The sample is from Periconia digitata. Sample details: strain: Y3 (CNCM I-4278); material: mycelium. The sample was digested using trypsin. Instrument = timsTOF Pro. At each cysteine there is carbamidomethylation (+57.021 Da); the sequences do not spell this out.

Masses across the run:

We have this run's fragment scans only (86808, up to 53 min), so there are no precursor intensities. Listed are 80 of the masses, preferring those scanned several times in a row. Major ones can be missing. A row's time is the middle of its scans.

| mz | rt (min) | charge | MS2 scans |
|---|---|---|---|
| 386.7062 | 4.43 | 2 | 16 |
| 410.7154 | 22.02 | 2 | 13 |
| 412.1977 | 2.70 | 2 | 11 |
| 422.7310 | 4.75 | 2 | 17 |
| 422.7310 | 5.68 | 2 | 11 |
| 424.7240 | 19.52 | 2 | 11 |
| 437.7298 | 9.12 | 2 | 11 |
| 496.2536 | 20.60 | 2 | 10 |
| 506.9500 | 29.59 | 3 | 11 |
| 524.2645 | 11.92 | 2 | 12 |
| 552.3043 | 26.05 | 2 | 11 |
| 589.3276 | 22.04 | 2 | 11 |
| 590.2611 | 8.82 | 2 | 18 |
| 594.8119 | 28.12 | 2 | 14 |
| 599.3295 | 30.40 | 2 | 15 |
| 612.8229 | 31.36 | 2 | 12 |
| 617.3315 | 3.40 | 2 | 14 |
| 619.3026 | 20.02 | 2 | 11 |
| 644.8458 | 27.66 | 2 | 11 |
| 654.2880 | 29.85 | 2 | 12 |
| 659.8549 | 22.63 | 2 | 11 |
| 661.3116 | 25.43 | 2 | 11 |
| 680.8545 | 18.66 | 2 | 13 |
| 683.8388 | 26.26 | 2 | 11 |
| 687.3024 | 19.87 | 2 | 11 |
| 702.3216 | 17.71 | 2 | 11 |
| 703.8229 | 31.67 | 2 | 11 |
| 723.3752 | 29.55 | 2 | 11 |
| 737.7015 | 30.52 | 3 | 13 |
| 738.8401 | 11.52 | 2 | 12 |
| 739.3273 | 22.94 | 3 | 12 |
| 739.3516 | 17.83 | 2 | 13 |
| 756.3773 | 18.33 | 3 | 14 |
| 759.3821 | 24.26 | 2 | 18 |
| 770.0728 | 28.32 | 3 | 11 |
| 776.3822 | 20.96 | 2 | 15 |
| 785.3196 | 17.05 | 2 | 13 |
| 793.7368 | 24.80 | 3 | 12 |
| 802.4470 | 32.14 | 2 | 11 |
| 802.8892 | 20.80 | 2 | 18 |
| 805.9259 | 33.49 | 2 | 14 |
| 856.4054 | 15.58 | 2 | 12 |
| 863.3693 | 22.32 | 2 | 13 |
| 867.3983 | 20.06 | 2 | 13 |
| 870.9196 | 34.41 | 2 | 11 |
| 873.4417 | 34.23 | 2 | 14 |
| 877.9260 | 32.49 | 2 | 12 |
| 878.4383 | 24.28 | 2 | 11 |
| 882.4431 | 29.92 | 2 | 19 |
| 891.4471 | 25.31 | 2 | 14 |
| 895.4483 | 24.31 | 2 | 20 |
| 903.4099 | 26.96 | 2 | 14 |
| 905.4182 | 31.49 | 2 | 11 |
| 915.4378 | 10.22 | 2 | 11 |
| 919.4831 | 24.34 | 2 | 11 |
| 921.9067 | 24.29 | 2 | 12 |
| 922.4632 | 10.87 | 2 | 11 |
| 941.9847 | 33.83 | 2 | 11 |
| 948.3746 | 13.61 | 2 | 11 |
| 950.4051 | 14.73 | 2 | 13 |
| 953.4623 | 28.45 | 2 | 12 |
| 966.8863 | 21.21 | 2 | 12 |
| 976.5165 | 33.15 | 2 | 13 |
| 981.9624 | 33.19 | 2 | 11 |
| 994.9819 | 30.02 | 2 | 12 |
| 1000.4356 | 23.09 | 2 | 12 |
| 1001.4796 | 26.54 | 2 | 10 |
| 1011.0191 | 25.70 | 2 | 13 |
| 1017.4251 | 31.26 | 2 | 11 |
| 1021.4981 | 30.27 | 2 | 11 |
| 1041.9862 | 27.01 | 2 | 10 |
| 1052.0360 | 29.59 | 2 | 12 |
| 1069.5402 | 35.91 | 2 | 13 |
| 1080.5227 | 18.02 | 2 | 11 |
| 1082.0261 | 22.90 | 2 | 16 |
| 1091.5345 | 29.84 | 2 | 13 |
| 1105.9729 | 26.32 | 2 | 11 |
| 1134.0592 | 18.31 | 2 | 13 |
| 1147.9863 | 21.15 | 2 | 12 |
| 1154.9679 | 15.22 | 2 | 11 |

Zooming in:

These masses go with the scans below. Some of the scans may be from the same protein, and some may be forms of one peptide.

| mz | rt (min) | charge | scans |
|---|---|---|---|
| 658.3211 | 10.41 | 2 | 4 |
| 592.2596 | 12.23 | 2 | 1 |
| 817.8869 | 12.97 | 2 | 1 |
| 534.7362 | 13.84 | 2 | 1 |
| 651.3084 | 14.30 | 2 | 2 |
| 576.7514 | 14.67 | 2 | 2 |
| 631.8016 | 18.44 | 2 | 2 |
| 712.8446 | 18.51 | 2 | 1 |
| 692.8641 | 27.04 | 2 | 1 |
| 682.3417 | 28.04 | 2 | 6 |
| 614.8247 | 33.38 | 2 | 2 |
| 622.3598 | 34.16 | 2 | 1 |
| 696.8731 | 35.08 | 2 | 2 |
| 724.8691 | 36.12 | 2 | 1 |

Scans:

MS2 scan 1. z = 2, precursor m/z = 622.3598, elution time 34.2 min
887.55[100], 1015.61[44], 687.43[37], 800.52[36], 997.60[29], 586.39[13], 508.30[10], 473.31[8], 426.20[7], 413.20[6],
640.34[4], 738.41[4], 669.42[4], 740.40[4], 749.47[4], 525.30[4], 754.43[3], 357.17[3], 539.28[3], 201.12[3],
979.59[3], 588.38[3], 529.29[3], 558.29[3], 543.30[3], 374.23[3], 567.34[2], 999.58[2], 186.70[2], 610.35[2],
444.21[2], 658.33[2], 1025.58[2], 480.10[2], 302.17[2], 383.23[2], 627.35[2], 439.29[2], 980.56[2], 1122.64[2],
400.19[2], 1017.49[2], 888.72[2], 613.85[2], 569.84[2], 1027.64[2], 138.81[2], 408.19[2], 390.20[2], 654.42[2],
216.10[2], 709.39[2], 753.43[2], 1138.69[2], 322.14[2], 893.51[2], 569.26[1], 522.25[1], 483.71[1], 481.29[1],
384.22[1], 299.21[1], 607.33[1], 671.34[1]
Peak assignments: 374.23 is y4; 473.31 is y5 +V; 586.39 is y6 +L; 687.43 is y7 +T; 800.52 is y8 +L; 887.55 is y9 +S; 1015.61 is y10 +Q; 508.30 is y10(2+); 357.17 is b3 +DIQ; 444.21 is b4 +S; 658.33 is b6 +LT; 669.42 is y7-18; 997.60 is y10-18; 426.20 is b4-18; 539.28 is b5-18; 201.12 is a2; 613.85 is p-17(2+)
Best match: DIQSLTLVGGIK (near certain, 99%)

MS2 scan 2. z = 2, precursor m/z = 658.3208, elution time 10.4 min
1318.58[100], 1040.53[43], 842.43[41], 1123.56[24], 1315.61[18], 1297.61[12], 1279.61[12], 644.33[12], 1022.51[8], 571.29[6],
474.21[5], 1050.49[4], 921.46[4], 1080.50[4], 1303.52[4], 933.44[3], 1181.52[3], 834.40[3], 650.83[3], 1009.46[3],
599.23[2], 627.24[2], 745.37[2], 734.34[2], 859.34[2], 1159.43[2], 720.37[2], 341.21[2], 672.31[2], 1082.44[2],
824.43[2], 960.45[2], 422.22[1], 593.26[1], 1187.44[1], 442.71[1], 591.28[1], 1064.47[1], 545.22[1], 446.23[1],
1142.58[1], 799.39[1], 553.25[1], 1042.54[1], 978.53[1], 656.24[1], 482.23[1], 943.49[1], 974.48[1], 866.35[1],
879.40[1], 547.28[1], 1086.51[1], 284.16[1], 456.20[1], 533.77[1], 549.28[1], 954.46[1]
Peak assignments: 446.23 is y4; 547.28 is y5 +T; 644.33 is y6 +P; 745.37 is y7 +T; 842.43 is y8 +P; 943.49 is y9 +T; 1040.53 is y10 +P; 571.29 is y11(2+) +T; 474.21 is b5; 672.31 is b7 +PT; 824.43 is y8-18; 1022.51 is y10-18; 1123.56 is y11-18; 456.20 is b5-18; 553.25 is b6-18
Best match: SSTPTPTPTPSSR (near certain, 99%)

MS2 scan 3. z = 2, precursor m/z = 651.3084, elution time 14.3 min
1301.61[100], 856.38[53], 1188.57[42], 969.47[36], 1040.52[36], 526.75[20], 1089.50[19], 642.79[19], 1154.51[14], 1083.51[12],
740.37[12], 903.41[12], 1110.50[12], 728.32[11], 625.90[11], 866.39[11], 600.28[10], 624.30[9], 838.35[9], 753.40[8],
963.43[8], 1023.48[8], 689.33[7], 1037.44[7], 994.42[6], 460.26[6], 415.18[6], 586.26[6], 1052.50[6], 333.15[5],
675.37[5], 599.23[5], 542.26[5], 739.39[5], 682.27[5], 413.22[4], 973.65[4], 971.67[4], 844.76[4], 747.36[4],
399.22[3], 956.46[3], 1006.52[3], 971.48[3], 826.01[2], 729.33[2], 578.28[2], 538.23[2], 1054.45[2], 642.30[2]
Peak assignments: 413.22 is y3 +THR; 728.32 is y6 +DEA; 856.38 is y7 +Q; 969.47 is y8 +L; 1040.52 is y9 +A; 333.15 is b3 +NFA; 689.33 is b6 +LQD; 1023.48 is y9-17; 1110.50 is b10-17; 642.30 is p-18(2+); 642.79 is p-17(2+); 1301.61 is p; 460.26 is FALQ internal
Best match: NFALQDEATHR (near certain, 98%)

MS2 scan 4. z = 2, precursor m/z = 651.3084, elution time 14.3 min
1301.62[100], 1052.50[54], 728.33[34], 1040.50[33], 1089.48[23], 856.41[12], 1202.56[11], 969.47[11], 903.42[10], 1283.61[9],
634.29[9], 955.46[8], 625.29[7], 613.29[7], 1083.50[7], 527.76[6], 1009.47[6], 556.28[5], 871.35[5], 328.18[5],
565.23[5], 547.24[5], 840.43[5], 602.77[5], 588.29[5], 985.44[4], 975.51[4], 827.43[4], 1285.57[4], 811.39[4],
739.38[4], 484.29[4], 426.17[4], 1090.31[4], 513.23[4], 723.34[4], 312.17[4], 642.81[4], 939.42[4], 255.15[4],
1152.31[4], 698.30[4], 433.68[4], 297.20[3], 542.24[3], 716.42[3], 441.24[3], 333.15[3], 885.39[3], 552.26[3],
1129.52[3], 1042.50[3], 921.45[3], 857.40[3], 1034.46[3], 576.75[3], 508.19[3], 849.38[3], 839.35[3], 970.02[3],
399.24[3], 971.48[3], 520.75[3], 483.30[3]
Same precursor as scan 3 and at about the same time. Shared peaks include scan 3's b3, y6, y8 and y9.
Peak assignments: 613.29 is y5; 728.33 is y6 +D; 856.41 is y7 +Q; 969.47 is y8 +L; 1040.50 is y9 +A; 520.75 is y9(2+); 333.15 is b3 +NFA; 839.35 is y7-17; 556.28 is b5-18; 642.81 is p-17(2+); 1301.62 is p
Best match: NFALQDEATHR (near certain, 99%)

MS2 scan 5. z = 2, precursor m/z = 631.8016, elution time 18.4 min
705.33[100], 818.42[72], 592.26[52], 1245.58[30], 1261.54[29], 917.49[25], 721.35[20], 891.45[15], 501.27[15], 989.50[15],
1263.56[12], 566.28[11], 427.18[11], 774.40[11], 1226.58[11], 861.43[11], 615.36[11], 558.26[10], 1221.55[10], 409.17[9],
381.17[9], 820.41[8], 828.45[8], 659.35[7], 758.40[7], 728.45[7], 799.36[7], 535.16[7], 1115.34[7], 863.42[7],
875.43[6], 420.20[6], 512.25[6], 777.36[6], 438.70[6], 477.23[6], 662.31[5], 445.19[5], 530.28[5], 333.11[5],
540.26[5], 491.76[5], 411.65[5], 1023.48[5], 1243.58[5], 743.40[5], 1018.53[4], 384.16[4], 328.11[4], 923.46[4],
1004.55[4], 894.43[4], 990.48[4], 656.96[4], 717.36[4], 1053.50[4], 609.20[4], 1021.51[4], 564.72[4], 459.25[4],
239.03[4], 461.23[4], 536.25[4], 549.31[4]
Peak assignments: 774.40 is y8; 861.43 is y9 +S; 989.50 is y10 +Q; 758.40 is b7; 384.16 is b3-18
Best match: WSQSGLVDGADK (likely, 65%)

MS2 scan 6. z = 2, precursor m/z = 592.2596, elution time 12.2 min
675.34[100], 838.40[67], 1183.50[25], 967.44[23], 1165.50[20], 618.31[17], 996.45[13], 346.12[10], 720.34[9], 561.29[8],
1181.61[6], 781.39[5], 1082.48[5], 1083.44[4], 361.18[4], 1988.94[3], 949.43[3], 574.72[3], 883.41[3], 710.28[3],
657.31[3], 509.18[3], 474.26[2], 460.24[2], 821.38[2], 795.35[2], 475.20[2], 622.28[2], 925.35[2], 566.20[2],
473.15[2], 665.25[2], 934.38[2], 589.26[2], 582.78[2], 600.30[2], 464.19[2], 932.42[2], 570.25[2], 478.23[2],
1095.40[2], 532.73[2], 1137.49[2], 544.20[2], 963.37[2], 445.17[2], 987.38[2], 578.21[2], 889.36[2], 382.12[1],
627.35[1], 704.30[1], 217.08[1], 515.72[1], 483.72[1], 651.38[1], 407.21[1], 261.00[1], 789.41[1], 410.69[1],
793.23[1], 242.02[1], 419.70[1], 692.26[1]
Peak assignments: 361.18 is y3 +EGR; 474.26 is y4 +I; 561.29 is y5 +S; 618.31 is y6 +G; 675.34 is y7 +G; 838.40 is y8 +Y; 419.70 is y8(2+); 967.44 is y9 +E; 1082.48 is y10 +D; 217.08 is b2 +TD; 346.12 is b3 +E; 509.18 is b4 +Y; 566.20 is b5 +G; 600.30 is y6-18; 821.38 is y8-17; 410.69 is y8-18(2+); 949.43 is y9-18; 532.73 is y10-18(2+); 934.38 is b9-18
Best match: TDEYGGSIEGR (near certain, 99%)

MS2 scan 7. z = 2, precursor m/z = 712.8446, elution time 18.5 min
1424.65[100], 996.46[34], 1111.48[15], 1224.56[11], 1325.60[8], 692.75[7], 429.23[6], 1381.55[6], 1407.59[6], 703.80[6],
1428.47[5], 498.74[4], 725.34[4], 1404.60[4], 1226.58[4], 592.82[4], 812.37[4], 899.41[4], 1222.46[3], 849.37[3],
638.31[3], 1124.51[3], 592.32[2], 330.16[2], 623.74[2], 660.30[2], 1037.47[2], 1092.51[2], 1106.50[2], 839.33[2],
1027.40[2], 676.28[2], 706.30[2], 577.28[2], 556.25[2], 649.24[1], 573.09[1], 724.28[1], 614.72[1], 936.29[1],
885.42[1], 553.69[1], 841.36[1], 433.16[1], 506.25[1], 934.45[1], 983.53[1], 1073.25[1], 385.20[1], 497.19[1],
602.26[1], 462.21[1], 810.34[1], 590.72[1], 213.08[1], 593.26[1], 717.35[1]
Peak assignments: 638.31 is y6; 725.34 is y7 +S; 812.37 is y8 +S; 899.41 is y9 +S; 996.46 is y10 +P; 498.74 is y10(2+); 1111.48 is y11 +D; 1224.56 is y12 +L; 1325.60 is y13 +T; 429.23 is b4; 1037.47 is b10; 1124.51 is b11 +S; 1106.50 is b11-18; 330.16 is TLD internal
Best match: VTLDPSSSSYSPGK (near certain, 99%)

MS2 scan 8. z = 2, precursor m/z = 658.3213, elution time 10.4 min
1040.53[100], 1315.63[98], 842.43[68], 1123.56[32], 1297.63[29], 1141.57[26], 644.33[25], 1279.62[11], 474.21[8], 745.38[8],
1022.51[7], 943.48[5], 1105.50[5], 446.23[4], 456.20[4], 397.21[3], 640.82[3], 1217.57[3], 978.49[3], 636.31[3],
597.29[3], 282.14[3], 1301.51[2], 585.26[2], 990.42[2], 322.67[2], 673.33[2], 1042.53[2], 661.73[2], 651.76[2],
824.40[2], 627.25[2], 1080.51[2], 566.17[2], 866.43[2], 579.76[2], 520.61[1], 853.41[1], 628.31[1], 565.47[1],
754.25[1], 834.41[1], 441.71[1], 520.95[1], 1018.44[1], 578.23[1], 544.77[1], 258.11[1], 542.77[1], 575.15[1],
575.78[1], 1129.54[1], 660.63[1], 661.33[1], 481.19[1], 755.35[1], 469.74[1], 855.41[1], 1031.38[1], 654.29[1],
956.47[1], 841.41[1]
The same precursor as scan 2 and at about the same time. Recurring here: that scan's b5, y4, y6, y7, y8, y9 and y10.
Peak assignments: 446.23 is y4; 644.33 is y6 +PT; 322.67 is y6(2+); 745.38 is y7 +T; 842.43 is y8 +P; 943.48 is y9 +T; 1040.53 is y10 +P; 1141.57 is y11 +T; 474.21 is b5; 824.40 is y8-18; 1022.51 is y10-18; 1123.56 is y11-18; 258.11 is b3-18; 456.20 is b5-18; 654.29 is b7-18; 1315.63 is p
Best match: SSTPTPTPTPSSR (near certain, 99%)

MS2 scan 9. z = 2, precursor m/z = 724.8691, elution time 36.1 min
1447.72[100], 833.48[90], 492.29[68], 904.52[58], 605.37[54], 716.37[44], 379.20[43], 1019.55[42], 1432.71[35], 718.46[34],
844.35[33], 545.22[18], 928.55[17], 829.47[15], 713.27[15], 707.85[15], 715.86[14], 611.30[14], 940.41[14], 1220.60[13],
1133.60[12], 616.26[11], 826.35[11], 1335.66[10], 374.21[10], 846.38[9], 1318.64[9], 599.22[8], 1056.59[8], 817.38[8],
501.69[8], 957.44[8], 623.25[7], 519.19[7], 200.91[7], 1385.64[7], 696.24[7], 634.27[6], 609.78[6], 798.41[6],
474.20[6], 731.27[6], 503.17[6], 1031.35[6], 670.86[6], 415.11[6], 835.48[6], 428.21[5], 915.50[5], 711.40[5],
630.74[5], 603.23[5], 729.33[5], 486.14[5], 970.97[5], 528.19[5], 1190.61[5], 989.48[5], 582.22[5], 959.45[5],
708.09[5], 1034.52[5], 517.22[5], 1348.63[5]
Peak assignments: 379.20 is y3 +FGR; 492.29 is y4 +I; 605.37 is y5 +I; 718.46 is y6 +L; 833.48 is y7 +D; 904.52 is y8 +A; 1019.55 is y9 +D; 1133.60 is y10 +N; 1220.60 is y11 +S; 1335.66 is y12 +D; 545.22 is b5; 616.26 is b6 +A; 731.27 is b7 +D; 844.35 is b8 +L; 957.44 is b9 +I; 1318.64 is y12-17; 528.19 is b5-17; 599.22 is b6-17; 713.27 is b7-18; 826.35 is b8-18; 940.41 is b9-17; 715.86 is p-18(2+); 716.37 is p-17(2+)
Best match: LDSNDADLIIFGR (near certain, 99%)

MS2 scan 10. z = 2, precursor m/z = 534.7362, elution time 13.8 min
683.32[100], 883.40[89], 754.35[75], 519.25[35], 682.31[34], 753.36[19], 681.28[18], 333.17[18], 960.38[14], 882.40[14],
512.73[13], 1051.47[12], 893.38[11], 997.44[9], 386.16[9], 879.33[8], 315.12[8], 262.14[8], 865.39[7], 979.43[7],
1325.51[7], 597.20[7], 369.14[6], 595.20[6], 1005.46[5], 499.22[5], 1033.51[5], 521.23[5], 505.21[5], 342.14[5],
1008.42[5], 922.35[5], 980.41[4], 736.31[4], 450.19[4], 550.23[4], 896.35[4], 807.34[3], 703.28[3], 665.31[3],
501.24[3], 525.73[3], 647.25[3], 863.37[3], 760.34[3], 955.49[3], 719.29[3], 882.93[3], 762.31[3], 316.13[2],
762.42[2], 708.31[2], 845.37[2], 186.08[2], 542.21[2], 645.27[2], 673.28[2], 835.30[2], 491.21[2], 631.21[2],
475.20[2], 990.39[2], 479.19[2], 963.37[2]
Peak assignments: none made
Best match: no confident match

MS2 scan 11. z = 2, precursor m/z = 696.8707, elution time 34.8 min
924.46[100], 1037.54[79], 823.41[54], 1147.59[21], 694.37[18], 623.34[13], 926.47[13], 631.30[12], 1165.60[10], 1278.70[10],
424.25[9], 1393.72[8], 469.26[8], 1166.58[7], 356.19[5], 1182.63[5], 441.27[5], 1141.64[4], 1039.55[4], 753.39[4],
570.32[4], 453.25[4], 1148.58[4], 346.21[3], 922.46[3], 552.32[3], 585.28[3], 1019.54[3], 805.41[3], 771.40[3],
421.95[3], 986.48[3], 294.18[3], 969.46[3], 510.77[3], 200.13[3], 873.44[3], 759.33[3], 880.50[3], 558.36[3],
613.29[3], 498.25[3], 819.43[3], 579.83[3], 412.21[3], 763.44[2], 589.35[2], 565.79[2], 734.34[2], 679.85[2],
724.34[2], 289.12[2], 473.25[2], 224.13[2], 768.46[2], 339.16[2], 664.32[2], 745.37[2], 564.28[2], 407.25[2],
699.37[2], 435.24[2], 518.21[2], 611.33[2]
Peak assignments: 294.18 is y2 +FK; 623.34 is y5 +TDI; 694.37 is y6 +A; 823.41 is y7 +E; 412.21 is y7(2+); 924.46 is y8 +T; 1037.54 is y9 +L; 1165.60 is y10 +Q; 1278.70 is y11 +L; 356.19 is b4; 570.32 is b6 +LT; 699.37 is b7 +E; 986.48 is b10 +ATD; 805.41 is y7-18; 1019.54 is y9-18; 510.77 is y9-17(2+); 1147.59 is y10-18; 1148.58 is y10-17; 339.16 is b4-17; 552.32 is b6-18; 753.39 is b8-17; 969.46 is b10-17
Best match: GGLQLTEATDIFK (near certain, 99%)

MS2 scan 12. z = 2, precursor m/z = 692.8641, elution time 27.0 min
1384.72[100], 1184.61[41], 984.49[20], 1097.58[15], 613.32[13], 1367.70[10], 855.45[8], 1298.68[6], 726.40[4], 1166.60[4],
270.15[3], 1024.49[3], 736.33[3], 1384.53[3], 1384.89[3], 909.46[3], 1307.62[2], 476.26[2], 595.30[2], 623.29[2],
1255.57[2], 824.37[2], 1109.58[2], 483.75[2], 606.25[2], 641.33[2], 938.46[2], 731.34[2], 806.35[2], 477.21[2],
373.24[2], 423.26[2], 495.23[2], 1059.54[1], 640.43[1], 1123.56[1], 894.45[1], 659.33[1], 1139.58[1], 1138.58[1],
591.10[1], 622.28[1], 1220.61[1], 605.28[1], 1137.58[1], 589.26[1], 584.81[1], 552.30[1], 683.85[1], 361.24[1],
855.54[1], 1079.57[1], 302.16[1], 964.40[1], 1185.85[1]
Peak assignments: 361.24 is y3 +ITK; 476.26 is y4 +D; 613.32 is y5 +H; 726.40 is y6 +I; 855.45 is y7 +E; 984.49 is y8 +E; 1097.58 is y9 +I; 1184.61 is y10 +S; 659.33 is b6; 909.46 is b8 +IH; 1024.49 is b9 +D; 1137.58 is b10 +I; 483.75 is y8-18(2+); 1079.57 is y9-18; 1166.60 is y10-18; 1220.61 is b11-18; 1109.58 is a10; 683.85 is p-18(2+); 1384.72 is p; 1138.58 is b10 isotope; 1139.58 is b10 2nd isotope
Best match: SLSIEEIHDITK (near certain, 99%)

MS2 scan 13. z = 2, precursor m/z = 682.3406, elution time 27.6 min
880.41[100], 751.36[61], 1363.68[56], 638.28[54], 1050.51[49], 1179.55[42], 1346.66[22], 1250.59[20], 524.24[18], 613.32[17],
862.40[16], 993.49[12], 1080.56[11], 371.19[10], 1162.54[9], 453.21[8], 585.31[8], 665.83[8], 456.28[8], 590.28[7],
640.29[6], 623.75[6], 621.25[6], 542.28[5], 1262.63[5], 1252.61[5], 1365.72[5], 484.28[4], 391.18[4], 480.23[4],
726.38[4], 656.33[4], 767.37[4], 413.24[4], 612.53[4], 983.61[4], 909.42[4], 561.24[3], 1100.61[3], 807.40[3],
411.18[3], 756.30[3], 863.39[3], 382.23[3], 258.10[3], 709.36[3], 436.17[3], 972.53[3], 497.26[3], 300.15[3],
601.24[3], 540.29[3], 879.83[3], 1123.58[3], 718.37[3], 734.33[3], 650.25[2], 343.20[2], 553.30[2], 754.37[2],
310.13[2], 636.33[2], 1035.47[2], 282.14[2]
Peak assignments: 453.21 is y3 +YDR; 524.24 is y4 +A; 638.28 is y5 +N; 751.36 is y6 +L; 880.41 is y7 +E; 993.49 is y8 +L; 497.26 is y8(2+); 1050.51 is y9 +G; 1179.55 is y10 +E; 590.28 is y10(2+); 1250.59 is y11 +A; 371.19 is b4; 484.28 is b5 +L; 613.32 is b6 +E; 621.25 is y5-17; 734.33 is y6-17; 862.40 is y7-18; 863.39 is y7-17; 1162.54 is y10-17; 343.20 is a4; 456.28 is a5; 1363.68 is p
Best match: LAEGLELNAYDR (near certain, 99%)

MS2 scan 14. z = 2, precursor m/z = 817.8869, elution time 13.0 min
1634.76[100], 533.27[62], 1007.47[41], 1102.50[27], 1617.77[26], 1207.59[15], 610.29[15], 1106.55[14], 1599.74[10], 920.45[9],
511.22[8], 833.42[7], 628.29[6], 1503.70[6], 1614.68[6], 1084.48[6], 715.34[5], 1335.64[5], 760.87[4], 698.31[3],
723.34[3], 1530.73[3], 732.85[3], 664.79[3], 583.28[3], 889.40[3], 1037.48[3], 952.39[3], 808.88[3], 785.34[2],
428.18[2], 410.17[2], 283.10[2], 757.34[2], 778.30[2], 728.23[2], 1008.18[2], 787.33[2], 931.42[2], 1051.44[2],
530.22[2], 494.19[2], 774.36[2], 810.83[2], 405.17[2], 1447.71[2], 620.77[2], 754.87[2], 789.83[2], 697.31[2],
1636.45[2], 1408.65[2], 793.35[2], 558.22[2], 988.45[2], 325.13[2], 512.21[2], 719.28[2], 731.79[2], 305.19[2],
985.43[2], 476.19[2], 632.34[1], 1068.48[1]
Peak assignments: 305.19 is y3 +TGK; 533.27 is y5 +PM; 632.34 is y6 +V; 833.42 is y8 +SN; 920.45 is y9 +S; 1007.47 is y10 +S; 1106.55 is y11 +V; 1207.59 is y12 +T; 1335.64 is y13 +Q; 760.87 is y15(2+) +GQ; 428.18 is b4; 628.29 is b6 +TV; 715.34 is b7 +S; 889.40 is b9 +SS; 1102.50 is b11 +NV; 723.34 is y14-18(2+); 1503.70 is y15-17; 283.10 is b3-17; 410.17 is b4-18; 511.22 is b5-18; 512.21 is b5-17; 610.29 is b6-18; 697.31 is b7-18; 698.31 is b7-17; 785.34 is b8-17; 985.43 is b10-18; 1084.48 is b11-18; 808.88 is p-18(2+); 1634.76 is p
Best match: NGQQTVSSSNVPMTGK (near certain, 99%)

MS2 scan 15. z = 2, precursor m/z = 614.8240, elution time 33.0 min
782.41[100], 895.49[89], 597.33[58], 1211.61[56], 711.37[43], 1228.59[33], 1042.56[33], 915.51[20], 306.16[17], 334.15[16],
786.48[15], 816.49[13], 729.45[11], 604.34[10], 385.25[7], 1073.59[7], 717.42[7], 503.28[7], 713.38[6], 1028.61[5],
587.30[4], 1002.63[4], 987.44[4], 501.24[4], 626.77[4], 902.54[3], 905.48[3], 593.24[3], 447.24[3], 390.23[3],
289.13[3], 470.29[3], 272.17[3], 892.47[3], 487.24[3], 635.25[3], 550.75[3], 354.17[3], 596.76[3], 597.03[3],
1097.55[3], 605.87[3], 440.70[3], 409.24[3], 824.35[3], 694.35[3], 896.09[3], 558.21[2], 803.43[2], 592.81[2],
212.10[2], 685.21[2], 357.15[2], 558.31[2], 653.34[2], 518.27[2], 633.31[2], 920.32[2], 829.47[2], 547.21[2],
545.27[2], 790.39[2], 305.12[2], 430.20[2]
Peak assignments: 272.17 is y2 +PR; 385.25 is y3 +L; 597.33 is y5 +PD; 711.37 is y6 +N; 782.41 is y7 +A; 895.49 is y8 +I; 1042.56 is y9 +F; 334.15 is b2 +WF; 447.24 is b3 +I; 518.27 is b4 +A; 694.35 is y6-17; 306.16 is a2
Best match: WFIANPDLPR (near certain, 99%)

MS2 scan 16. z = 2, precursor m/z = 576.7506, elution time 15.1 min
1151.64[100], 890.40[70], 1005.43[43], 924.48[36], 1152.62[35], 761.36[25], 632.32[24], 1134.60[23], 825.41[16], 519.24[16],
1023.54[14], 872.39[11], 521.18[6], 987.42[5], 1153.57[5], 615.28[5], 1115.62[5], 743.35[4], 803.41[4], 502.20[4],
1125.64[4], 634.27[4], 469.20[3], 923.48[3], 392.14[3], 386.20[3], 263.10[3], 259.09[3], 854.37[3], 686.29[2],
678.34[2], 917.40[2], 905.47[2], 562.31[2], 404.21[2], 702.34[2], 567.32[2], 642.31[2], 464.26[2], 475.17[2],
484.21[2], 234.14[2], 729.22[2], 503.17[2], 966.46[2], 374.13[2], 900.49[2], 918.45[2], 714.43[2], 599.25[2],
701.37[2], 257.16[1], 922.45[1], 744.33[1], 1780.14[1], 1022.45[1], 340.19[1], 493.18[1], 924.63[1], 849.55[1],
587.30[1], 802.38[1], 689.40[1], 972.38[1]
Peak assignments: 404.21 is y3 +EQK; 519.24 is y4 +D; 632.32 is y5 +L; 761.36 is y6 +E; 890.40 is y7 +E; 1005.43 is y8 +D; 263.10 is b2 +FD; 392.14 is b3 +E; 521.18 is b4 +E; 634.27 is b5 +L; 257.16 is y2-18; 386.20 is y3-18; 743.35 is y6-18; 744.33 is y6-17; 872.39 is y7-18; 987.42 is y8-18; 374.13 is b3-18; 503.17 is b4-18; 259.09 is EE internal
Best match: FDEELDEQK (near certain, 99%)

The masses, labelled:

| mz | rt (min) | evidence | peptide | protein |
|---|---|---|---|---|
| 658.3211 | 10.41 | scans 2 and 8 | SSTPTPTPTPSSR | Nudix hydrolase domain-containing protein (A0A9W4UJT2) |
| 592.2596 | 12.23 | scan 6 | TDEYGGSIEGR | NADH:flavin oxidoreductase/NADH oxidase N-terminal domain-containing protein (A0A9W4XGV1) |
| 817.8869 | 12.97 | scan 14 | NGQQTVSSSNVPMTGK | NADH:flavin oxidoreductase/NADH oxidase N-terminal domain-containing protein (A0A9W4XGV1) |
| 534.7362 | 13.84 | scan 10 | no label | - |
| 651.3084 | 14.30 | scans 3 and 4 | NFALQDEATHR | Nudix hydrolase domain-containing protein (A0A9W4UJT2) |
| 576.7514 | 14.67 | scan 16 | FDEELDEQK | NADH:flavin oxidoreductase/NADH oxidase N-terminal domain-containing protein (A0A9W4XGV1) |
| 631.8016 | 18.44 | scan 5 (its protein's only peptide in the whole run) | WSQSGLVDGADK (uncertain) | Uncharacterized protein (A0A9W4UF70), if the peptide is right (rests on one peptide) |
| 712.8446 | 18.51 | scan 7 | VTLDPSSSSYSPGK | Nudix hydrolase domain-containing protein (A0A9W4UJT2) |
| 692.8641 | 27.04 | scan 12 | SLSIEEIHDITK | NADH:flavin oxidoreductase/NADH oxidase N-terminal domain-containing protein (A0A9W4XGV1) |
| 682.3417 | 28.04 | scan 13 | LAEGLELNAYDR | NADH:flavin oxidoreductase/NADH oxidase N-terminal domain-containing protein (A0A9W4XGV1) |
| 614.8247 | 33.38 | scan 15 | WFIANPDLPR | NADH:flavin oxidoreductase/NADH oxidase N-terminal domain-containing protein (A0A9W4XGV1) |
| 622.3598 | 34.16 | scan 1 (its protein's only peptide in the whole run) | DIQSLTLVGGIK | Rhodanese domain-containing protein (A0A9W4U8I4) (rests on one peptide) |
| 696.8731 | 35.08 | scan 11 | GGLQLTEATDIFK | NADH:flavin oxidoreductase/NADH oxidase N-terminal domain-containing protein (A0A9W4XGV1) |
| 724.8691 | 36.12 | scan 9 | LDSNDADLIIFGR | NADH:flavin oxidoreductase/NADH oxidase N-terminal domain-containing protein (A0A9W4XGV1) |

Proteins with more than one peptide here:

- Scans 2, 3, 4, 7 and 8: 3 peptides of Nudix hydrolase domain-containing protein (PDIGIT_LOCUS10380, A0A9W4UJT2). These scans cover residues 54-64, 139-151 and 224-237 of its 341 residues.
- Scans 6, 9, 11, 12, 13, 14, 15 and 16: 8 peptides of NADH:flavin oxidoreductase/NADH oxidase N-terminal domain-containing protein (PDIGIT_LOCUS4473, A0A9W4XGV1). These scans cover residues 87-99, 150-165, 179-190, 229-239, 307-315, 371-393 and 395-406 of its 426 residues.